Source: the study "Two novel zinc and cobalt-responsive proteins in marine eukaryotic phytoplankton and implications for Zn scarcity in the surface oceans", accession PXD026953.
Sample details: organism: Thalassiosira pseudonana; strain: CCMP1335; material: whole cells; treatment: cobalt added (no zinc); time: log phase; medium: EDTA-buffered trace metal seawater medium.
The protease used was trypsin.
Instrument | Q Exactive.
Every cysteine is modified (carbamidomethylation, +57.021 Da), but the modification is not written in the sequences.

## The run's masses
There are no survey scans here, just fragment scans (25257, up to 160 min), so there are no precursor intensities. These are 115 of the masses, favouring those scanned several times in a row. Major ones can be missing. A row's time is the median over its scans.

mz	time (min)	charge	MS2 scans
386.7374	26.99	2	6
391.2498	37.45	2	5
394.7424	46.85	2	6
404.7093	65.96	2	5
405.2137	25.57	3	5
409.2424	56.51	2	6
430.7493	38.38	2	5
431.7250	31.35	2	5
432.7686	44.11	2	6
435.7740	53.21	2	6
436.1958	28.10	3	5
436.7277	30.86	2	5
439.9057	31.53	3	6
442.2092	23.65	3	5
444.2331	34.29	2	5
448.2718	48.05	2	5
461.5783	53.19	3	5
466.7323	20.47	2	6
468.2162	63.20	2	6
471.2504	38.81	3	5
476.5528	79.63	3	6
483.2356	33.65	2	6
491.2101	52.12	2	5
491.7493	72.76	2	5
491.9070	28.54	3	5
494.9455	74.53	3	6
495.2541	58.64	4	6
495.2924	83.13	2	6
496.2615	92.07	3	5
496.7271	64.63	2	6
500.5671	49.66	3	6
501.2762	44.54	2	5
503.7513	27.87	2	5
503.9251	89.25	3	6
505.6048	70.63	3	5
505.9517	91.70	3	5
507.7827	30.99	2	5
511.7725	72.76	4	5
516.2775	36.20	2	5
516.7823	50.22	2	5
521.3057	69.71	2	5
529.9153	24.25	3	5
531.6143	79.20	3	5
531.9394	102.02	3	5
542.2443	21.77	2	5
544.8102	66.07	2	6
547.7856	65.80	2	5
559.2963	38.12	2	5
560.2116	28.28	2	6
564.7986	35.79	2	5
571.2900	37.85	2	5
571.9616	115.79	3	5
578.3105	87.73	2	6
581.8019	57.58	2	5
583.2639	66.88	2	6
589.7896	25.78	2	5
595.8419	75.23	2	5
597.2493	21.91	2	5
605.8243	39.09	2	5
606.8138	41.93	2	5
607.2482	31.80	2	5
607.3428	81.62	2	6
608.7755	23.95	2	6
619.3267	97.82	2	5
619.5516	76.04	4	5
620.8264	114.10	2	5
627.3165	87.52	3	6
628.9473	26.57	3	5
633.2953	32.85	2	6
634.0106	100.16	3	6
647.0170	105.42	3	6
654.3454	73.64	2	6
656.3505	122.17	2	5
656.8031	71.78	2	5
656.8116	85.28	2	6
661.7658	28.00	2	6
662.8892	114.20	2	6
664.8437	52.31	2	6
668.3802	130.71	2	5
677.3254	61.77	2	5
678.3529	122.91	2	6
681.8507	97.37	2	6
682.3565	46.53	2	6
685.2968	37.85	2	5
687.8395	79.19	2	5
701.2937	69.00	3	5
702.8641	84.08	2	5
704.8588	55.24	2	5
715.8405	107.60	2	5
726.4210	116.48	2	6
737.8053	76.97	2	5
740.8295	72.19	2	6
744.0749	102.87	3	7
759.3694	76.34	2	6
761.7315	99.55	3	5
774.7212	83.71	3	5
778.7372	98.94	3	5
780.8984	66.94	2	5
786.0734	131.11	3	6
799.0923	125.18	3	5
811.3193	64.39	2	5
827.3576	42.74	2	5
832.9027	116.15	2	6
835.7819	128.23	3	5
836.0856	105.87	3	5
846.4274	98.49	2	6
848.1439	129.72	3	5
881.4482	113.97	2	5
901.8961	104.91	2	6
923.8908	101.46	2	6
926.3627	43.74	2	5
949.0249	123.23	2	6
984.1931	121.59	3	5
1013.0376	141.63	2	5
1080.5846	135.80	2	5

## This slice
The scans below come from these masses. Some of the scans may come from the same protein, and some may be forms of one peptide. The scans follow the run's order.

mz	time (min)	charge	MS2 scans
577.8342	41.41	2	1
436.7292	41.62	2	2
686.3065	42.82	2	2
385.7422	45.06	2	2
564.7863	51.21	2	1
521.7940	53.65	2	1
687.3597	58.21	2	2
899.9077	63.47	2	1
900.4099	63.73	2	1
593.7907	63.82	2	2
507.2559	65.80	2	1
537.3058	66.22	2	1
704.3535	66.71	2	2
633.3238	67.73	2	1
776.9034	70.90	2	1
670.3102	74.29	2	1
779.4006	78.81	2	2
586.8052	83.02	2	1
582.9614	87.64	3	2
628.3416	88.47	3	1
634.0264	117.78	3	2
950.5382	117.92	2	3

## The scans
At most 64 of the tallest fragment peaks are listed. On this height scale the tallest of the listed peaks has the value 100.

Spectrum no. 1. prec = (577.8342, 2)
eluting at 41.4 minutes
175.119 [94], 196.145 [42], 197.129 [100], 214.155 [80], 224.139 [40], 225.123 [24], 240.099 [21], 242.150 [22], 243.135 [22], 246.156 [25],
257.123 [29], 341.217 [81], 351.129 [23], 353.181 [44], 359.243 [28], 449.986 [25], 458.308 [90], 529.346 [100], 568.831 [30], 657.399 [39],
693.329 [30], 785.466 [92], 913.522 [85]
Peptide matches:
* QLQQQAVLAR | 99%
Protein: Diadinoxanthin de-epoxidase (DDE, B8C775, Thalassiosira pseudonana)
Fragment matches:
175.119 [94] y1, 196.145 [42] unknown, 197.129 [100] unknown, 214.155 [80] a2, 224.139 [40] b2-H2O, 225.123 [24] b2-NH3, 240.099 [21] unknown, 242.150 [22] b2, 243.135 [22] unknown, 246.156 [25] y2,
257.123 [29] internal-QQ, 341.217 [81] unknown, 351.129 [23] unknown, 353.181 [44] b3-NH3, 359.243 [28] y3, 449.986 [25] unknown, 458.308 [90] y4, 529.346 [100] y5, 568.831 [30] precursor-H2O++, 657.399 [39] y6,
693.329 [30] unknown, 785.466 [92] y7, 913.522 [85] y8

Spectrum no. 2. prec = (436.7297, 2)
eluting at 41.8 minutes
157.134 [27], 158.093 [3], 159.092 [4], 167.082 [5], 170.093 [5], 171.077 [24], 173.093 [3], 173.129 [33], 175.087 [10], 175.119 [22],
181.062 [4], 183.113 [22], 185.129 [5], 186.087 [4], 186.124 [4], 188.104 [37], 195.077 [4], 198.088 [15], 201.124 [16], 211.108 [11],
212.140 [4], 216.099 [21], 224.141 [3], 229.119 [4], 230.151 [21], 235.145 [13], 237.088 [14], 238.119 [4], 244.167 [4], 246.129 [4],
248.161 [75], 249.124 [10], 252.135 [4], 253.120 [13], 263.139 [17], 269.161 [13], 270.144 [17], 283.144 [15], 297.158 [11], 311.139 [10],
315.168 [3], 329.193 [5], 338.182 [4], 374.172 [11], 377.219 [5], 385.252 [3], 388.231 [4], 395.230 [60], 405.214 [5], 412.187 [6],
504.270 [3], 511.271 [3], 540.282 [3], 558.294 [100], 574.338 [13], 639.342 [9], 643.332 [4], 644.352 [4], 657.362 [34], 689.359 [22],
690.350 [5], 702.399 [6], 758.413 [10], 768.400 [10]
Peptide matches:
* NTVYFTK | 99%
Protein: Bicarbonate transporter-like transmembrane domain-containing protein (THAPSDRAFT_270240, B8BQU6, Thalassiosira pseudonana)
Fragment matches:
157.134 [27] unknown, 158.093 [3] unknown, 159.092 [4] unknown, 167.082 [5] unknown, 170.093 [5] unknown, 171.077 [24] unknown, 173.093 [3] unknown, 173.129 [33] internal-TV-CO, 175.087 [10] unknown, 175.119 [22] unknown,
181.062 [4] unknown, 183.113 [22] internal-TV-H2O, 185.129 [5] unknown, 186.087 [4] unknown, 186.124 [4] unknown, 188.104 [37] a2, 195.077 [4] unknown, 198.088 [15] b2-H2O, 201.124 [16] internal-TV, 211.108 [11] unknown,
212.140 [4] unknown, 216.099 [21] b2, 224.141 [3] unknown, 229.119 [4] unknown, 230.151 [21] y2-H2O, 235.145 [13] internal-VY-CO, 237.088 [14] unknown, 238.119 [4] unknown, 244.167 [4] unknown, 246.129 [4] unknown,
248.161 [75] y2, 249.124 [10] internal-FT, 252.135 [4] unknown, 253.120 [13] unknown, 263.139 [17] internal-VY, 269.161 [13] unknown, 270.144 [17] unknown, 283.144 [15] internal-YF-CO, 297.158 [11] b3-H2O, 311.139 [10] internal-YF,
315.168 [3] b3, 329.193 [5] unknown, 338.182 [4] unknown, 374.172 [11] unknown, 377.219 [5] y3-H2O, 385.252 [3] unknown, 388.231 [4] unknown, 395.230 [60] y3, 405.214 [5] unknown, 412.187 [6] internal-YFT,
504.270 [3] unknown, 511.271 [3] unknown, 540.282 [3] y4-H2O, 558.294 [100] y4, 574.338 [13] unknown, 639.342 [9] unknown, 643.332 [4] unknown, 644.352 [4] unknown, 657.362 [34] y5, 689.359 [22] unknown,
690.350 [5] unknown, 702.399 [6] unknown, 758.413 [10] y6, 768.400 [10] unknown

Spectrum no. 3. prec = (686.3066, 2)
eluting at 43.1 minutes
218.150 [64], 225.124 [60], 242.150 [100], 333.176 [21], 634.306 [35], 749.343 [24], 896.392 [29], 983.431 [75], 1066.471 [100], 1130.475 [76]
Peptide matches:
* LQM[Oxidation]SFDTAEDAK | 99%
Protein: NADH dehydrogenase [ubiquinone] iron-sulfur protein 4, mitochondrial (THAPSDRAFT_23249, B8C4C5, Thalassiosira pseudonana)
Fragment matches:
218.150 [64] y2, 225.124 [60] b2-NH3, 242.150 [100] b2, 333.176 [21] y3, 634.306 [35] y6, 749.343 [24] unknown, 896.392 [29] y8, 983.431 [75] y9, 1066.471 [100] y10-CH4SO, 1130.475 [76] y10

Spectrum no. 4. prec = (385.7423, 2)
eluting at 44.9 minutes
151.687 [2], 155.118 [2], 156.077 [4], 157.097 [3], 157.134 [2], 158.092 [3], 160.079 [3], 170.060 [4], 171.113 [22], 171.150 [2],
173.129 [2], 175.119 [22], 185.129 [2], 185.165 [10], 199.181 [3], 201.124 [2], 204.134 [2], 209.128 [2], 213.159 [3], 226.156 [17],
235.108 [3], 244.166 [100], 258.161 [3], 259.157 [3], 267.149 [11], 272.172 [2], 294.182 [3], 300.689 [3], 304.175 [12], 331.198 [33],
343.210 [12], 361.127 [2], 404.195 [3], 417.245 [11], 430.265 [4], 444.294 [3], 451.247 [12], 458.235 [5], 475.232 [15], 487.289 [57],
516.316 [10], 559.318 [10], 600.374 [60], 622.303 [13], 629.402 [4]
Peptide matches:
* GIIGVSPK | 98%
Protein: RL7, ribosomal protein 7 (RL7, B8BV47, Thalassiosira pseudonana)
Fragment matches:
151.687 [2] unknown, 155.118 [2] unknown, 156.077 [4] unknown, 157.097 [3] internal-GV, 157.134 [2] unknown, 158.092 [3] unknown, 160.079 [3] unknown, 170.060 [4] unknown, 171.113 [22] b2, 171.150 [2] unknown,
173.129 [2] unknown, 175.119 [22] unknown, 185.129 [2] unknown, 185.165 [10] unknown, 199.181 [3] unknown, 201.124 [2] unknown, 204.134 [2] unknown, 209.128 [2] unknown, 213.159 [3] unknown, 226.156 [17] y2-H2O,
235.108 [3] unknown, 244.166 [100] y2, 258.161 [3] unknown, 259.157 [3] unknown, 267.149 [11] unknown, 272.172 [2] unknown, 294.182 [3] unknown, 300.689 [3] y6++, 304.175 [12] unknown, 331.198 [33] y3,
343.210 [12] unknown, 361.127 [2] unknown, 404.195 [3] unknown, 417.245 [11] unknown, 430.265 [4] y4, 444.294 [3] unknown, 451.247 [12] unknown, 458.235 [5] unknown, 475.232 [15] unknown, 487.289 [57] y5,
516.316 [10] unknown, 559.318 [10] unknown, 600.374 [60] y6, 622.303 [13] unknown, 629.402 [4] unknown

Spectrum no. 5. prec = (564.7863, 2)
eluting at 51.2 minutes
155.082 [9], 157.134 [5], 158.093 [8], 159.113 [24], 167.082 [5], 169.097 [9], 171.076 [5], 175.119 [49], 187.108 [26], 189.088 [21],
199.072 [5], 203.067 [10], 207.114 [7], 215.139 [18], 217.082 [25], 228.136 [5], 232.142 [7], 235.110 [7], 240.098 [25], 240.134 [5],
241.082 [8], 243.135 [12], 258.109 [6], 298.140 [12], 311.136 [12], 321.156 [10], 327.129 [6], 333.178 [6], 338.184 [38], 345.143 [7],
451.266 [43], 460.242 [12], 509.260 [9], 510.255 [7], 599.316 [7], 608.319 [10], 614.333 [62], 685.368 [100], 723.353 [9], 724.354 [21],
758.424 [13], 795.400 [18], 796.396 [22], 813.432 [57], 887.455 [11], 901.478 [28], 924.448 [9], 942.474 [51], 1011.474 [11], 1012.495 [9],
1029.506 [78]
Peptide matches:
* VSEQAYLYR | 99%
Protein: DUF4168 domain-containing protein (THAPSDRAFT_10270, B8CDN8, Thalassiosira pseudonana)
Fragment matches:
155.082 [9] unknown, 157.134 [5] unknown, 158.093 [8] y1-NH3, 159.113 [24] a2, 167.082 [5] unknown, 169.097 [9] b2-H2O, 171.076 [5] unknown, 175.119 [49] y1, 187.108 [26] b2, 189.088 [21] internal-SE-CO,
199.072 [5] internal-SE-H2O, 203.067 [10] unknown, 207.114 [7] internal-AY-CO, 215.139 [18] unknown, 217.082 [25] internal-SE, 228.136 [5] unknown, 232.142 [7] unknown, 235.110 [7] internal-AY, 240.098 [25] internal-EQ-H2O, 240.134 [5] unknown,
241.082 [8] unknown, 243.135 [12] unknown, 258.109 [6] internal-EQ, 298.140 [12] b3-H2O, 311.136 [12] unknown, 321.156 [10] y2-NH3, 327.129 [6] internal-SEQ-H2O, 333.178 [6] unknown, 338.184 [38] y2, 345.143 [7] internal-SEQ,
451.266 [43] y3, 460.242 [12] unknown, 509.260 [9] unknown, 510.255 [7] unknown, 599.316 [7] unknown, 608.319 [10] unknown, 614.333 [62] y4, 685.368 [100] y5, 723.353 [9] unknown, 724.354 [21] unknown,
758.424 [13] unknown, 795.400 [18] unknown, 796.396 [22] y6-NH3, 813.432 [57] y6, 887.455 [11] unknown, 901.478 [28] unknown, 924.448 [9] unknown, 942.474 [51] y7, 1011.474 [11] unknown, 1012.495 [9] unknown,
1029.506 [78] y8

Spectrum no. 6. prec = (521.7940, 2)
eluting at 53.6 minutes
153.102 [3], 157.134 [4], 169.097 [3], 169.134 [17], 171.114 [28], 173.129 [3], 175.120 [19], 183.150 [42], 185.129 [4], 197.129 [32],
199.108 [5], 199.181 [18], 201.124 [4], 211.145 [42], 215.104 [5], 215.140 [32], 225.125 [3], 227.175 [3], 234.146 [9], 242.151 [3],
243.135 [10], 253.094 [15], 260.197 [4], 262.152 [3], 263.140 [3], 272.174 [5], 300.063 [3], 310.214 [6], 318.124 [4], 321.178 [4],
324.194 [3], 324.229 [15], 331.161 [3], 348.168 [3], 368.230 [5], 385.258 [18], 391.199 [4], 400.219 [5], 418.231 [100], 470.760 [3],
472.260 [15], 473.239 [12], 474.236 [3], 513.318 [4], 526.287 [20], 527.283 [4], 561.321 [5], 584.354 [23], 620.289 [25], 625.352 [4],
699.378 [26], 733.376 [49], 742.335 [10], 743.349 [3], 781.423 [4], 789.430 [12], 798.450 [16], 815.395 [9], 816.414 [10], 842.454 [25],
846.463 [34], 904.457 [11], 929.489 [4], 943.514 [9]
Peptide matches:
* VPLLSDPSSK | 99%
Protein: DUF4168 domain-containing protein (THAPSDRAFT_10270, B8CDN8, Thalassiosira pseudonana)
Fragment matches:
153.102 [3] unknown, 157.134 [4] unknown, 169.097 [3] unknown, 169.134 [17] a2, 171.114 [28] unknown, 173.129 [3] unknown, 175.120 [19] unknown, 183.150 [42] unknown, 185.129 [4] unknown, 197.129 [32] b2,
199.108 [5] unknown, 199.181 [18] unknown, 201.124 [4] unknown, 211.145 [42] unknown, 215.104 [5] unknown, 215.140 [32] unknown, 225.125 [3] unknown, 227.175 [3] unknown, 234.146 [9] y2, 242.151 [3] unknown,
243.135 [10] unknown, 253.094 [15] unknown, 260.197 [4] unknown, 262.152 [3] unknown, 263.140 [3] unknown, 272.174 [5] unknown, 300.063 [3] unknown, 310.214 [6] b3, 318.124 [4] unknown, 321.178 [4] y3,
324.194 [3] unknown, 324.229 [15] internal-PLL, 331.161 [3] unknown, 348.168 [3] unknown, 368.230 [5] unknown, 385.258 [18] unknown, 391.199 [4] unknown, 400.219 [5] y4-H2O, 418.231 [100] y4, 470.760 [3] unknown,
472.260 [15] y9++, 473.239 [12] unknown, 474.236 [3] unknown, 513.318 [4] unknown, 526.287 [20] internal-PLLSD, 527.283 [4] unknown, 561.321 [5] unknown, 584.354 [23] unknown, 620.289 [25] y6, 625.352 [4] b6,
699.378 [26] unknown, 733.376 [49] y7, 742.335 [10] unknown, 743.349 [3] unknown, 781.423 [4] unknown, 789.430 [12] unknown, 798.450 [16] unknown, 815.395 [9] unknown, 816.414 [10] unknown, 842.454 [25] unknown,
846.463 [34] y8, 904.457 [11] unknown, 929.489 [4] unknown, 943.514 [9] y9

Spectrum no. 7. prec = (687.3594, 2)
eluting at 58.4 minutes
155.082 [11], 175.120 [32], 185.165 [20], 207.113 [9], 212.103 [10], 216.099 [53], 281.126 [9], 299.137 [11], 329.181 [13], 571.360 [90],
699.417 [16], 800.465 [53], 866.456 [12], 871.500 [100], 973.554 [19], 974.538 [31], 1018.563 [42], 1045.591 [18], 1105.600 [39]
Peptide matches:
* GPNSFATQPSIVR | 99%
Protein: Protoporphyrinogen oxidase (Ppx1, B8CG99, Thalassiosira pseudonana)
Fragment matches:
155.082 [11] b2, 175.120 [32] y1, 185.165 [20] unknown, 207.113 [9] unknown, 212.103 [10] internal-PN, 216.099 [53] unknown, 281.126 [9] internal-PNS-H2O, 299.137 [11] internal-PNS, 329.181 [13] unknown, 571.360 [90] y5,
699.417 [16] y6, 800.465 [53] y7, 866.456 [12] unknown, 871.500 [100] y8, 973.554 [19] unknown, 974.538 [31] unknown, 1018.563 [42] y9, 1045.591 [18] unknown, 1105.600 [39] y10

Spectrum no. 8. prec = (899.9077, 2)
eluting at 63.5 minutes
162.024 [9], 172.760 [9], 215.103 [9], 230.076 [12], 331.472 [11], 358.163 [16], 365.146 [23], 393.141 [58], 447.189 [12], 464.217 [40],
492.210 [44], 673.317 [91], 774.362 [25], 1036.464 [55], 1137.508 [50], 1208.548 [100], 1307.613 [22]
Peptide matches:
* VDGGYVATFDTPNGEEK | 90%
Protein: Protoporphyrinogen oxidase (Ppx1, B8CG99, Thalassiosira pseudonana)
Fragment matches:
162.024 [9] unknown, 172.760 [9] unknown, 215.103 [9] b2, 230.076 [12] internal-DGG, 331.472 [11] unknown, 358.163 [16] unknown, 365.146 [23] unknown, 393.141 [58] internal-DGGY, 447.189 [12] unknown, 464.217 [40] a5,
492.210 [44] b5, 673.317 [91] y6, 774.362 [25] y7, 1036.464 [55] y9, 1137.508 [50] y10, 1208.548 [100] y11, 1307.613 [22] y12

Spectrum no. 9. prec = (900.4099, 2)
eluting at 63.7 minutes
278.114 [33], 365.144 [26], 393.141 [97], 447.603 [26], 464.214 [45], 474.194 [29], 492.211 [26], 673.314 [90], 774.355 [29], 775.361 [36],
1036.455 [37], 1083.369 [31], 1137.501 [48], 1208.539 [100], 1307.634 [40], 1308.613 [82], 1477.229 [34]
Peptide matches:
* VDGGYVATFDTPNGEEK with an M+1 precursor | 90%
Protein: Protoporphyrinogen oxidase (Ppx1, B8CG99, Thalassiosira pseudonana)
Fragment matches:
278.114 [33] internal-GGY, 365.144 [26] unknown, 393.141 [97] internal-DGGY, 447.603 [26] unknown, 464.214 [45] a5, 474.194 [29] b5-H2O, 492.211 [26] b5, 673.314 [90] y6, 774.355 [29] y7, 775.361 [36] y7 isotope,
1036.455 [37] y9, 1083.369 [31] unknown, 1137.501 [48] y10, 1208.539 [100] y11, 1307.634 [40] unknown, 1308.613 [82] unknown, 1477.229 [34] unknown

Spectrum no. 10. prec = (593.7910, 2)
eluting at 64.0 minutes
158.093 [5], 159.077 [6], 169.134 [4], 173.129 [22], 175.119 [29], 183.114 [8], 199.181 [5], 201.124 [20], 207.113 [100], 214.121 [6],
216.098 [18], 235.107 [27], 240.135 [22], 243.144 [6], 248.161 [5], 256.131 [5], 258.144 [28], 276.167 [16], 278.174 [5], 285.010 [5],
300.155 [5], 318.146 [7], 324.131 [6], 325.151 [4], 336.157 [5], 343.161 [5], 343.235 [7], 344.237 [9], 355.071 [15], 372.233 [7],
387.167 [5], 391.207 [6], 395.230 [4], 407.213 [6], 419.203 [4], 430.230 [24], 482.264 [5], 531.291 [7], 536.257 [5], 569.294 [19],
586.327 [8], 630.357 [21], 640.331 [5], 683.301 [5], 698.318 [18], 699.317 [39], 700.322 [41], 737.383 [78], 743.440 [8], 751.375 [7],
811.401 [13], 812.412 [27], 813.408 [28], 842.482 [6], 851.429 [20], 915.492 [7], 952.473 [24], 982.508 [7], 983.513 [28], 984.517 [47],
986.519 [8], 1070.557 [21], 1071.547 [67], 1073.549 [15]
Peptide matches:
* SFTNPASSFTK | 99%
Protein: Bicarbonate transporter-like transmembrane domain-containing protein (THAPSDRAFT_270240, B8BQU6, Thalassiosira pseudonana)
Fragment matches:
158.093 [5] unknown, 159.077 [6] unknown, 169.134 [4] unknown, 173.129 [22] unknown, 175.119 [29] unknown, 183.114 [8] unknown, 199.181 [5] unknown, 201.124 [20] unknown, 207.113 [100] a2, 214.121 [6] unknown,
216.098 [18] unknown, 235.107 [27] b2, 240.135 [22] unknown, 243.144 [6] unknown, 248.161 [5] y2, 256.131 [5] internal-PAS, 258.144 [28] unknown, 276.167 [16] unknown, 278.174 [5] unknown, 285.010 [5] unknown,
300.155 [5] unknown, 318.146 [7] b3-H2O, 324.131 [6] unknown, 325.151 [4] unknown, 336.157 [5] b3, 343.161 [5] internal-PASS, 343.235 [7] unknown, 344.237 [9] unknown, 355.071 [15] unknown, 372.233 [7] unknown,
387.167 [5] unknown, 391.207 [6] unknown, 395.230 [4] y3, 407.213 [6] unknown, 419.203 [4] unknown, 430.230 [24] unknown, 482.264 [5] y4, 531.291 [7] unknown, 536.257 [5] unknown, 569.294 [19] y5,
586.327 [8] unknown, 630.357 [21] unknown, 640.331 [5] y6, 683.301 [5] unknown, 698.318 [18] unknown, 699.317 [39] unknown, 700.322 [41] unknown, 737.383 [78] y7, 743.440 [8] unknown, 751.375 [7] unknown,
811.401 [13] unknown, 812.412 [27] unknown, 813.408 [28] unknown, 842.482 [6] unknown, 851.429 [20] y8, 915.492 [7] unknown, 952.473 [24] y9, 982.508 [7] unknown, 983.513 [28] unknown, 984.517 [47] unknown,
986.519 [8] unknown, 1070.557 [21] unknown, 1071.547 [67] unknown, 1073.549 [15] unknown

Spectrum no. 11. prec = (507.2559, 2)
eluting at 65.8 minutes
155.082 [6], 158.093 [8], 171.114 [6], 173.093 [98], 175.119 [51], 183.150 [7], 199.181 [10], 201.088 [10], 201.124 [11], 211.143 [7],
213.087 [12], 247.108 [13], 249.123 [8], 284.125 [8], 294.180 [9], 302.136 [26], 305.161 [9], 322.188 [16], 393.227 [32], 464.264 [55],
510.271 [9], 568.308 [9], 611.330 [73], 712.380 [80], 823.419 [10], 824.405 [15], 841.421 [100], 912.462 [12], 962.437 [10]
Peptide matches: unassigned

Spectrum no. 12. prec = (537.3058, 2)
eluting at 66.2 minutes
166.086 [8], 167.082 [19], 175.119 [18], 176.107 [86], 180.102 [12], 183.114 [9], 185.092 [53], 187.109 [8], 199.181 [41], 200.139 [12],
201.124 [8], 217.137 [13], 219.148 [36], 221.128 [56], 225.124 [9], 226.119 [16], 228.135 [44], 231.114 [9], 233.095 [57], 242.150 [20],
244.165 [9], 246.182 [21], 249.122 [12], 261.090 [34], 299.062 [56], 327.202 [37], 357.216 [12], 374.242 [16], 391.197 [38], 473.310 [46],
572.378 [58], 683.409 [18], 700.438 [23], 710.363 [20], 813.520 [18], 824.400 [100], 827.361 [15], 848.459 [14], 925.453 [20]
Peptide matches:
* EMLQVVQVK | 99%
Protein: VTC domain-containing protein (THAPSDRAFT_43150, B8CGM0, Thalassiosira pseudonana)
Fragment matches:
166.086 [8] unknown, 167.082 [19] unknown, 175.119 [18] unknown, 176.107 [86] unknown, 180.102 [12] unknown, 183.114 [9] unknown, 185.092 [53] unknown, 187.109 [8] unknown, 199.181 [41] unknown, 200.139 [12] unknown,
201.124 [8] unknown, 217.137 [13] unknown, 219.148 [36] unknown, 221.128 [56] unknown, 225.124 [9] unknown, 226.119 [16] unknown, 228.135 [44] unknown, 231.114 [9] unknown, 233.095 [57] a2, 242.150 [20] unknown,
244.165 [9] unknown, 246.182 [21] y2, 249.122 [12] unknown, 261.090 [34] b2, 299.062 [56] unknown, 327.202 [37] internal-QVV, 357.216 [12] y3-NH3, 374.242 [16] y3, 391.197 [38] unknown, 473.310 [46] y4,
572.378 [58] y5, 683.409 [18] y6-NH3, 700.438 [23] y6, 710.363 [20] unknown, 813.520 [18] y7, 824.400 [100] unknown, 827.361 [15] unknown, 848.459 [14] unknown, 925.453 [20] unknown

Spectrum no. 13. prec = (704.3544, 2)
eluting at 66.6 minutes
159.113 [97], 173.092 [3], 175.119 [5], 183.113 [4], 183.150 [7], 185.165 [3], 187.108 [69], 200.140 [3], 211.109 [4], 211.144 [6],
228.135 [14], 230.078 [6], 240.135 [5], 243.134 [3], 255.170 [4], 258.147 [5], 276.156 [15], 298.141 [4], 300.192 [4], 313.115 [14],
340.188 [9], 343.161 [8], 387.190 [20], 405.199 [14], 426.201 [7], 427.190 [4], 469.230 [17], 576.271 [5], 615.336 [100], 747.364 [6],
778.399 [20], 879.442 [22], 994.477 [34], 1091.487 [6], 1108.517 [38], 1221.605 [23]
Peptide matches:
* SVLNDTYPIEEK | 99%
Protein: VTC domain-containing protein (THAPSDRAFT_43150, B8CGM0, Thalassiosira pseudonana)
Fragment matches:
159.113 [97] a2, 173.092 [3] unknown, 175.119 [5] unknown, 183.113 [4] unknown, 183.150 [7] internal-PI-CO, 185.165 [3] unknown, 187.108 [69] b2, 200.140 [3] internal-LN-CO, 211.109 [4] unknown, 211.144 [6] internal-PI,
228.135 [14] internal-LN, 230.078 [6] internal-ND, 240.135 [5] unknown, 243.134 [3] internal-IE, 255.170 [4] unknown, 258.147 [5] y2-H2O, 276.156 [15] y2, 298.141 [4] unknown, 300.192 [4] b3, 313.115 [14] unknown,
340.188 [9] internal-PIE, 343.161 [8] internal-LND, 387.190 [20] y3-H2O, 405.199 [14] y3, 426.201 [7] unknown, 427.190 [4] unknown, 469.230 [17] internal-PIEE, 576.271 [5] unknown, 615.336 [100] y5, 747.364 [6] unknown,
778.399 [20] y6, 879.442 [22] y7, 994.477 [34] y8, 1091.487 [6] y9-NH3, 1108.517 [38] y9, 1221.605 [23] y10

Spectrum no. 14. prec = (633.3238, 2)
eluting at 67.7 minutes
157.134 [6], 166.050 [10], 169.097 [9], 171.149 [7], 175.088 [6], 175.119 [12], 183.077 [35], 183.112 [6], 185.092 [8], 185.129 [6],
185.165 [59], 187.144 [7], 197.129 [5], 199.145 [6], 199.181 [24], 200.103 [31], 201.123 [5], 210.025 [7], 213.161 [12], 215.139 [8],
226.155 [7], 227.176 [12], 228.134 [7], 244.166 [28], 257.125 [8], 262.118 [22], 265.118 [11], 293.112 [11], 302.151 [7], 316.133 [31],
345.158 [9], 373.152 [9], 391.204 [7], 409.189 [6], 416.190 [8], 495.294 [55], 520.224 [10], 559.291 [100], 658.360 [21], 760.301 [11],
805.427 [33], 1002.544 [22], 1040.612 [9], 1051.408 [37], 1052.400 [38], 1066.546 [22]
Peptide matches:
* AQGGFFVPAM[Oxidation]PK | 99%
Protein: RL7, ribosomal protein 7 (RL7, B8BV47, Thalassiosira pseudonana)
Fragment matches:
157.134 [6] unknown, 166.050 [10] unknown, 169.097 [9] unknown, 171.149 [7] unknown, 175.088 [6] unknown, 175.119 [12] unknown, 183.077 [35] b2-NH3, 183.112 [6] unknown, 185.092 [8] unknown, 185.129 [6] unknown,
185.165 [59] unknown, 187.144 [7] unknown, 197.129 [5] unknown, 199.145 [6] unknown, 199.181 [24] unknown, 200.103 [31] b2, 201.123 [5] unknown, 210.025 [7] unknown, 213.161 [12] unknown, 215.139 [8] unknown,
226.155 [7] y2-H2O, 227.176 [12] unknown, 228.134 [7] unknown, 244.166 [28] y2, 257.125 [8] b3, 262.118 [22] internal-GGF, 265.118 [11] unknown, 293.112 [11] unknown, 302.151 [7] unknown, 316.133 [31] internal-PAM[Oxidation],
345.158 [9] unknown, 373.152 [9] unknown, 391.204 [7] y3, 409.189 [6] internal-GGFF, 416.190 [8] unknown, 495.294 [55] y5-CH4SO, 520.224 [10] unknown, 559.291 [100] y5, 658.360 [21] y6, 760.301 [11] unknown,
805.427 [33] y7, 1002.544 [22] y10-CH4SO, 1040.612 [9] unknown, 1051.408 [37] unknown, 1052.400 [38] unknown, 1066.546 [22] y10

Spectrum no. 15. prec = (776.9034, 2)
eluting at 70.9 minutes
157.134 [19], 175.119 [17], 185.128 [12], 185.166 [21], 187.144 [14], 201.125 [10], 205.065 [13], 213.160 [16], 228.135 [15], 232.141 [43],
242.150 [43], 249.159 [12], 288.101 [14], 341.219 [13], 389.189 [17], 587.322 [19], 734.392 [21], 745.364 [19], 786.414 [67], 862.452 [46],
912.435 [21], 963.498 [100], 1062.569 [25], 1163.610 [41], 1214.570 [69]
Peptide matches:
* ALGM[Oxidation]TVTQFNQIGR with an M+1 precursor | 99%
Protein: DUF4168 domain-containing protein (THAPSDRAFT_10270, B8CDN8, Thalassiosira pseudonana)
Fragment matches:
157.134 [19] a2, 175.119 [17] y1, 185.128 [12] b2, 185.166 [21] unknown, 187.144 [14] unknown, 201.125 [10] internal-TV, 205.065 [13] internal-GM[Oxidation], 213.160 [16] unknown, 228.135 [15] unknown, 232.141 [43] y2,
242.150 [43] b3, 249.159 [12] unknown, 288.101 [14] unknown, 341.219 [13] unknown, 389.189 [17] b4, 587.322 [19] y5, 734.392 [21] y6, 745.364 [19] unknown, 786.414 [67] unknown, 862.452 [46] y7,
912.435 [21] unknown, 963.498 [100] y8, 1062.569 [25] y9, 1163.610 [41] y10, 1214.570 [69] unknown

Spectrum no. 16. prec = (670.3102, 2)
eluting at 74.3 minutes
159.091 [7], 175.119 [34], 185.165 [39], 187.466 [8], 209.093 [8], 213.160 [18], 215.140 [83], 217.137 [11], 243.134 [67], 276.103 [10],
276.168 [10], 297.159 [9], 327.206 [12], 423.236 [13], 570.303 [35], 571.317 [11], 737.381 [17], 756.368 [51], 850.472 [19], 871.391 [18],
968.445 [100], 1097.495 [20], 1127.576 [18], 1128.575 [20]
Peptide matches:
* IEEPDGEFFTR | 99%
Protein: Diadinoxanthin de-epoxidase (DDE, B8C775, Thalassiosira pseudonana)
Fragment matches:
159.091 [7] unknown, 175.119 [34] y1, 185.165 [39] unknown, 187.466 [8] unknown, 209.093 [8] unknown, 213.160 [18] unknown, 215.140 [83] a2, 217.137 [11] unknown, 243.134 [67] b2, 276.103 [10] unknown,
276.168 [10] y2, 297.159 [9] unknown, 327.206 [12] unknown, 423.236 [13] y3, 570.303 [35] y4, 571.317 [11] unknown, 737.381 [17] unknown, 756.368 [51] y6, 850.472 [19] unknown, 871.391 [18] y7,
968.445 [100] y8, 1097.495 [20] y9, 1127.576 [18] unknown, 1128.575 [20] unknown

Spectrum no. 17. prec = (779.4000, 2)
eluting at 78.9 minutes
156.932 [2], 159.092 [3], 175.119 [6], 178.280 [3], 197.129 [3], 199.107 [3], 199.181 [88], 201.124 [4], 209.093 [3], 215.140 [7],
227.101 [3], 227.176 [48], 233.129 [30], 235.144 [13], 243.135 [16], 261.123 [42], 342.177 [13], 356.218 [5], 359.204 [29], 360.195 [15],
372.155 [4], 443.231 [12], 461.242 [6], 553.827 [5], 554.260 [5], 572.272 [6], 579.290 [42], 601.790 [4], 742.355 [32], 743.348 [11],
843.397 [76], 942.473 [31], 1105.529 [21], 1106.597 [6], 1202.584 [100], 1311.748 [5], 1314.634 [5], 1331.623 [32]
Peptide matches:
* LIEPYVTYGYPSR | 99%
Protein: RL7, ribosomal protein 7 (RL7, B8BV47, Thalassiosira pseudonana)
Fragment matches:
156.932 [2] unknown, 159.092 [3] unknown, 175.119 [6] y1, 178.280 [3] unknown, 197.129 [3] unknown, 199.107 [3] internal-EP-CO, 199.181 [88] a2, 201.124 [4] internal-VT, 209.093 [3] internal-EP-H2O, 215.140 [7] internal-IE-CO,
227.101 [3] internal-EP, 227.176 [48] b2, 233.129 [30] internal-PY-CO, 235.144 [13] unknown, 243.135 [16] internal-IE, 261.123 [42] internal-PY, 342.177 [13] y3-NH3, 356.218 [5] b3, 359.204 [29] y3, 360.195 [15] internal-PYV,
372.155 [4] unknown, 443.231 [12] unknown, 461.242 [6] internal-PYVT, 553.827 [5] unknown, 554.260 [5] unknown, 572.272 [6] unknown, 579.290 [42] y5, 601.790 [4] y10++, 742.355 [32] y6, 743.348 [11] unknown,
843.397 [76] y7, 942.473 [31] y8, 1105.529 [21] y9, 1106.597 [6] unknown, 1202.584 [100] y10, 1311.748 [5] unknown, 1314.634 [5] unknown, 1331.623 [32] y11

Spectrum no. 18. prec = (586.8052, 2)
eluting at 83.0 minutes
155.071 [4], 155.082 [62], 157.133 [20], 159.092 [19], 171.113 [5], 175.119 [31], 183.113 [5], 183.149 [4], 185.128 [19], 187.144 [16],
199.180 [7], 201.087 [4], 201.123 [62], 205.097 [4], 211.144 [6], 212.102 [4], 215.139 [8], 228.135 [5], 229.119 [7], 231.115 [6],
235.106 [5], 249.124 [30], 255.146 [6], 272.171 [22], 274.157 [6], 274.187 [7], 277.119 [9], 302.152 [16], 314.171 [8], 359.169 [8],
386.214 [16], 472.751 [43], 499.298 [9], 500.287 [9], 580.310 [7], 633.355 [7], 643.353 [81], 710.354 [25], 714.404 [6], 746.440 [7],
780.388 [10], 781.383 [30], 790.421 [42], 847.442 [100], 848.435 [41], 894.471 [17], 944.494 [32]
Peptide matches:
* DLPGFGSLNPR | 99%
Protein: Protoporphyrinogen oxidase (Ppx1, B8CG99, Thalassiosira pseudonana)
Fragment matches:
155.071 [4] unknown, 155.082 [62] internal-PG, 157.133 [20] unknown, 159.092 [19] unknown, 171.113 [5] unknown, 175.119 [31] y1, 183.113 [5] unknown, 183.149 [4] internal-LP-CO, 185.128 [19] unknown, 187.144 [16] unknown,
199.180 [7] unknown, 201.087 [4] unknown, 201.123 [62] a2, 205.097 [4] internal-GF, 211.144 [6] internal-LP, 212.102 [4] internal-NP, 215.139 [8] unknown, 228.135 [5] internal-LN, 229.119 [7] b2, 231.115 [6] unknown,
235.106 [5] unknown, 249.124 [30] unknown, 255.146 [6] y2-NH3, 272.171 [22] y2, 274.157 [6] unknown, 274.187 [7] unknown, 277.119 [9] unknown, 302.152 [16] internal-PGF, 314.171 [8] unknown, 359.169 [8] internal-PGFG,
386.214 [16] y3, 472.751 [43] y9++, 499.298 [9] y4, 500.287 [9] unknown, 580.310 [7] unknown, 633.355 [7] unknown, 643.353 [81] y6, 710.354 [25] unknown, 714.404 [6] unknown, 746.440 [7] unknown,
780.388 [10] unknown, 781.383 [30] unknown, 790.421 [42] y7, 847.442 [100] y8, 848.435 [41] unknown, 894.471 [17] unknown, 944.494 [32] y9

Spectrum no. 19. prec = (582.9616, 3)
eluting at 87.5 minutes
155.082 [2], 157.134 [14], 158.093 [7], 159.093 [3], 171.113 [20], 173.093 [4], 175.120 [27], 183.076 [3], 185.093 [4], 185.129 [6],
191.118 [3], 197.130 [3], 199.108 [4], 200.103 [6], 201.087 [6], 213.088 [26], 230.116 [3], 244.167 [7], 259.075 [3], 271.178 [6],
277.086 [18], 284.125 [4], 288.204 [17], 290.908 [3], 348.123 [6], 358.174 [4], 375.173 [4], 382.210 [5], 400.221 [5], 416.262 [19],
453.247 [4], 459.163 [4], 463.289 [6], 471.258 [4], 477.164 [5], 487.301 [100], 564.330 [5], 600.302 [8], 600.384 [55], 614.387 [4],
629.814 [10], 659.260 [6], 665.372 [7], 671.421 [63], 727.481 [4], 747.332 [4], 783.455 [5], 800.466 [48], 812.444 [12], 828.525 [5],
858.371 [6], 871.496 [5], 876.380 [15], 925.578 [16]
Peptide matches:
* LGTQAEM[Oxidation]EAEAIAQLR | 99%
Protein: Uncharacterized protein (THAPSDRAFT_21749, B8BXS5, Thalassiosira pseudonana)
Fragment matches:
155.082 [2] unknown, 157.134 [14] internal-AI-CO, 158.093 [7] y1-NH3, 159.093 [3] unknown, 171.113 [20] b2, 173.093 [4] internal-AE-CO, 175.120 [27] y1, 183.076 [3] internal-AE-H2O, 185.093 [4] unknown, 185.129 [6] internal-AI,
191.118 [3] unknown, 197.130 [3] unknown, 199.108 [4] unknown, 200.103 [6] internal-QA, 201.087 [6] internal-AE, 213.088 [26] unknown, 230.116 [3] internal-TQ, 244.167 [7] a3, 259.075 [3] internal-EM[Oxidation]-H2O, 271.178 [6] y2-NH3,
277.086 [18] internal-EM[Oxidation], 284.125 [4] unknown, 288.204 [17] y2, 290.908 [3] unknown, 348.123 [6] internal-AEM[Oxidation], 358.174 [4] internal-GTQA, 375.173 [4] unknown, 382.210 [5] b4-H2O, 400.221 [5] b4, 416.262 [19] y3,
453.247 [4] b5-H2O, 459.163 [4] unknown, 463.289 [6] unknown, 471.258 [4] b5, 477.164 [5] internal-AEM[Oxidation]E, 487.301 [100] y4, 564.330 [5] unknown, 600.302 [8] b6, 600.384 [55] y5, 614.387 [4] unknown,
629.814 [10] y11-H2O++, 659.260 [6] unknown, 665.372 [7] unknown, 671.421 [63] y6, 727.481 [4] unknown, 747.332 [4] b7, 783.455 [5] unknown, 800.466 [48] y7, 812.444 [12] unknown, 828.525 [5] unknown,
858.371 [6] b8-H2O, 871.496 [5] y8, 876.380 [15] b8, 925.578 [16] unknown

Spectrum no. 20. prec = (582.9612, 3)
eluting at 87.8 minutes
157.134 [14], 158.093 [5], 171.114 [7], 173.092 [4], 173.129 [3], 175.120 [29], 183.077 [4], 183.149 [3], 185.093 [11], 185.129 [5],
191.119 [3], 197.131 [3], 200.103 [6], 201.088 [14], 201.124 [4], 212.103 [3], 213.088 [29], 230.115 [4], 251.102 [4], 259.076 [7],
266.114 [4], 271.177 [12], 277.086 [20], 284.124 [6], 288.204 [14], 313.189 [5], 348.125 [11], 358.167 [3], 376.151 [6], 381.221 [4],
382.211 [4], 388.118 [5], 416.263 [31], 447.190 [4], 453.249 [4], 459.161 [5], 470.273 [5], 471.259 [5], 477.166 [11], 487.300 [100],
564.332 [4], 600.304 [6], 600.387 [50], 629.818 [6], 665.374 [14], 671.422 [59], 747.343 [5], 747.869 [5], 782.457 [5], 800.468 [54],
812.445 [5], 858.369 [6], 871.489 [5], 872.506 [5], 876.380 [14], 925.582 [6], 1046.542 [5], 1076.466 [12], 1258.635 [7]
The same precursor as scan 19 and at about the same time. Shared peaks include scan 19's b8, y1, y2, y3, y4, y5, y6 and y7.
Peptide matches:
* LGTQAEM[Oxidation]EAEAIAQLR | 99%
Protein: Uncharacterized protein (THAPSDRAFT_21749, B8BXS5, Thalassiosira pseudonana)
Fragment matches:
157.134 [14] internal-AI-CO, 158.093 [5] y1-NH3, 171.114 [7] b2, 173.092 [4] internal-AE-CO, 173.129 [3] unknown, 175.120 [29] y1, 183.077 [4] internal-AE-H2O, 183.149 [3] unknown, 185.093 [11] unknown, 185.129 [5] internal-AI,
191.119 [3] unknown, 197.131 [3] unknown, 200.103 [6] internal-QA, 201.088 [14] internal-AE, 201.124 [4] unknown, 212.103 [3] internal-TQ-H2O, 213.088 [29] unknown, 230.115 [4] internal-TQ, 251.102 [4] unknown, 259.076 [7] internal-EM[Oxidation]-H2O,
266.114 [4] unknown, 271.177 [12] y2-NH3, 277.086 [20] internal-EM[Oxidation], 284.124 [6] unknown, 288.204 [14] y2, 313.189 [5] internal-IAQ, 348.125 [11] internal-AEM[Oxidation], 358.167 [3] unknown, 376.151 [6] unknown, 381.221 [4] unknown,
382.211 [4] b4-H2O, 388.118 [5] unknown, 416.263 [31] y3, 447.190 [4] unknown, 453.249 [4] b5-H2O, 459.161 [5] unknown, 470.273 [5] y4-NH3, 471.259 [5] b5, 477.166 [11] internal-AEM[Oxidation]E, 487.300 [100] y4,
564.332 [4] unknown, 600.304 [6] b6, 600.387 [50] y5, 629.818 [6] y11-H2O++, 665.374 [14] unknown, 671.422 [59] y6, 747.343 [5] b7, 747.869 [5] unknown, 782.457 [5] y7-H2O, 800.468 [54] y7,
812.445 [5] unknown, 858.369 [6] b8-H2O, 871.489 [5] unknown, 872.506 [5] unknown, 876.380 [14] b8, 925.582 [6] unknown, 1046.542 [5] unknown, 1076.466 [12] b10, 1258.635 [7] unknown

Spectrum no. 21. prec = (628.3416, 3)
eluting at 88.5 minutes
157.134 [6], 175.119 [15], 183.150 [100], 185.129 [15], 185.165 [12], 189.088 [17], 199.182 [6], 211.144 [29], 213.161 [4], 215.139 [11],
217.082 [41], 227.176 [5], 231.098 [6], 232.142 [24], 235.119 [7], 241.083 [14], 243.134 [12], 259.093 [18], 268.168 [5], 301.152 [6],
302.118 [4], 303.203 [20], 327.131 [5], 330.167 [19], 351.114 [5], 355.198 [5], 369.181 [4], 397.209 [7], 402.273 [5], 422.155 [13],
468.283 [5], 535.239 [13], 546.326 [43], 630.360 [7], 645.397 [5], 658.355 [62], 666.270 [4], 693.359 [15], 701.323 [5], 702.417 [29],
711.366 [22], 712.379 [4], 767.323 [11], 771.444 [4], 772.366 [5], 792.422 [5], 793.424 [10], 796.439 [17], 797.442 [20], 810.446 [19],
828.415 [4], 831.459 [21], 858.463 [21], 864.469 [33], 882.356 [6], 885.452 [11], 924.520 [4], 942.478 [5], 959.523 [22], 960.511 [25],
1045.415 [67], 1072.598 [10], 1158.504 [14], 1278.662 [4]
Peptide matches:
* IPIADNSVIEEGVGSVGVK | 99%
Protein: RL7, ribosomal protein 7 (RL7, B8BV47, Thalassiosira pseudonana)
Fragment matches:
157.134 [6] unknown, 175.119 [15] unknown, 183.150 [100] a2, 185.129 [15] unknown, 185.165 [12] unknown, 189.088 [17] unknown, 199.182 [6] unknown, 211.144 [29] b2, 213.161 [4] unknown, 215.139 [11] unknown,
217.082 [41] unknown, 227.176 [5] unknown, 231.098 [6] unknown, 232.142 [24] unknown, 235.119 [7] unknown, 241.083 [14] unknown, 243.134 [12] unknown, 259.093 [18] unknown, 268.168 [5] unknown, 301.152 [6] internal-NSV,
302.118 [4] unknown, 303.203 [20] y3, 327.131 [5] unknown, 330.167 [19] unknown, 351.114 [5] unknown, 355.198 [5] unknown, 369.181 [4] unknown, 397.209 [7] internal-PIAD, 402.273 [5] y4, 422.155 [13] unknown,
468.283 [5] unknown, 535.239 [13] unknown, 546.326 [43] y6, 630.360 [7] unknown, 645.397 [5] y7, 658.355 [62] unknown, 666.270 [4] unknown, 693.359 [15] b7-H2O, 701.323 [5] unknown, 702.417 [29] y8,
711.366 [22] b7, 712.379 [4] unknown, 767.323 [11] unknown, 771.444 [4] unknown, 772.366 [5] unknown, 792.422 [5] b8-H2O, 793.424 [10] b8-NH3, 796.439 [17] unknown, 797.442 [20] unknown, 810.446 [19] b8,
828.415 [4] y17-NH3++, 831.459 [21] y9, 858.463 [21] unknown, 864.469 [33] unknown, 882.356 [6] unknown, 885.452 [11] y18++, 924.520 [4] unknown, 942.478 [5] y10-H2O, 959.523 [22] unknown, 960.511 [25] y10,
1045.415 [67] unknown, 1072.598 [10] unknown, 1158.504 [14] unknown, 1278.662 [4] unknown

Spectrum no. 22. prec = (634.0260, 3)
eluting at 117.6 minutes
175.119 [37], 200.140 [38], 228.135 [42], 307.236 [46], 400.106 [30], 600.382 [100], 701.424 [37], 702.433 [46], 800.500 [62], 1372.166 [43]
Peptide matches:
* NISNFGPTLGVVTGALIAR | 90%
Protein: Bicarbonate transporter-like transmembrane domain-containing protein (THAPSDRAFT_270240, B8BQU6, Thalassiosira pseudonana)
Fragment matches:
175.119 [37] y1, 200.140 [38] a2, 228.135 [42] b2, 307.236 [46] unknown, 400.106 [30] unknown, 600.382 [100] y6, 701.424 [37] y7, 702.433 [46] unknown, 800.500 [62] y8, 1372.166 [43] unknown

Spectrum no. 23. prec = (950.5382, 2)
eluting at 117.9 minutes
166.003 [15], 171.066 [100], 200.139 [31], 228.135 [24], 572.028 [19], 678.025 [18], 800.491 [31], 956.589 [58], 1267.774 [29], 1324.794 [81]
Peptide matches:
* NISNFGPTLGVVTGALIAR | 90%
Protein: Bicarbonate transporter-like transmembrane domain-containing protein (THAPSDRAFT_270240, B8BQU6, Thalassiosira pseudonana)
Fragment matches:
166.003 [15] unknown, 171.066 [100] unknown, 200.139 [31] a2, 228.135 [24] b2, 572.028 [19] unknown, 678.025 [18] unknown, 800.491 [31] unknown, 956.589 [58] y10, 1267.774 [29] y13, 1324.794 [81] y14

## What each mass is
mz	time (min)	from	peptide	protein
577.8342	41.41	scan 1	QLQQQAVLAR	DDE
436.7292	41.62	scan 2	NTVYFTK	Bicarbonate transporter-like transmembrane domain-containing protein (B8BQU6)
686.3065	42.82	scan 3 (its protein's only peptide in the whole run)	LQM[Oxidation]SFDTAEDAK	NADH dehydrogenase [ubiquinone] iron-sulfur protein 4, mitochondrial (B8C4C5) (rests on one peptide)
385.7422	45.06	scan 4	GIIGVSPK	RL7
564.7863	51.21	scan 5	VSEQAYLYR	DUF4168 domain-containing protein (B8CDN8)
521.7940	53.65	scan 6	VPLLSDPSSK	DUF4168 domain-containing protein (B8CDN8)
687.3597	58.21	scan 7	GPNSFATQPSIVR	Ppx1
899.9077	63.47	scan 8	VDGGYVATFDTPNGEEK	Ppx1
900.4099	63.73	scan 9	VDGGYVATFDTPNGEEK with an M+1 precursor	Ppx1
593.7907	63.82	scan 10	SFTNPASSFTK	Bicarbonate transporter-like transmembrane domain-containing protein (B8BQU6)
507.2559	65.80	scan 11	unknown	-
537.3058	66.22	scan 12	EMLQVVQVK	VTC domain-containing protein (B8CGM0)
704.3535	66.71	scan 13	SVLNDTYPIEEK	VTC domain-containing protein (B8CGM0)
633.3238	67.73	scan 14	AQGGFFVPAM[Oxidation]PK	RL7
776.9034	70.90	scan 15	ALGM[Oxidation]TVTQFNQIGR with an M+1 precursor	DUF4168 domain-containing protein (B8CDN8)
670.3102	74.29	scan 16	IEEPDGEFFTR	DDE
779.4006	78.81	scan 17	LIEPYVTYGYPSR	RL7
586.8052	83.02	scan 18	DLPGFGSLNPR	Ppx1
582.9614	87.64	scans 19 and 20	LGTQAEM[Oxidation]EAEAIAQLR	Uncharacterized protein (B8BXS5)
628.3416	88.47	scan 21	IPIADNSVIEEGVGSVGVK	RL7
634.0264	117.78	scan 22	NISNFGPTLGVVTGALIAR	Bicarbonate transporter-like transmembrane domain-containing protein (B8BQU6)
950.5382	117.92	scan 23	NISNFGPTLGVVTGALIAR	Bicarbonate transporter-like transmembrane domain-containing protein (B8BQU6)

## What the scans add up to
- Scans 1 and 16: 2 peptides of Diadinoxanthin de-epoxidase (DDE, B8C775, Thalassiosira pseudonana). These scans cover residues 244-254 and 384-393 of its 459 residues.
- Scans 2, 10, 22 and 23: 3 peptides of Bicarbonate transporter-like transmembrane domain-containing protein (THAPSDRAFT_270240, B8BQU6, Thalassiosira pseudonana). These scans cover residues 245-255, 278-284 and 289-307 of its 336 residues.
- Scans 4, 14, 17 and 21: 4 peptides of RL7, ribosomal protein 7 (RL7, B8BV47, Thalassiosira pseudonana). These scans cover residues 68-79, 88-95, 126-138 and 158-176 of its 241 residues.
- Scans 5, 6 and 15: 3 peptides of DUF4168 domain-containing protein (THAPSDRAFT_10270, B8CDN8, Thalassiosira pseudonana). These scans cover residues 251-264, 276-284 and 294-303 of its 422 residues.
- Scans 7, 8, 9 and 18: 3 peptides of Protoporphyrinogen oxidase (Ppx1, B8CG99, Thalassiosira pseudonana). These scans cover residues 56-68, 274-290 and 356-366 of its 502 residues.
- Scans 12 and 13: 2 peptides of VTC domain-containing protein (THAPSDRAFT_43150, B8CGM0, Thalassiosira pseudonana). These scans cover residues 178-189 and 213-221 of its 589 residues.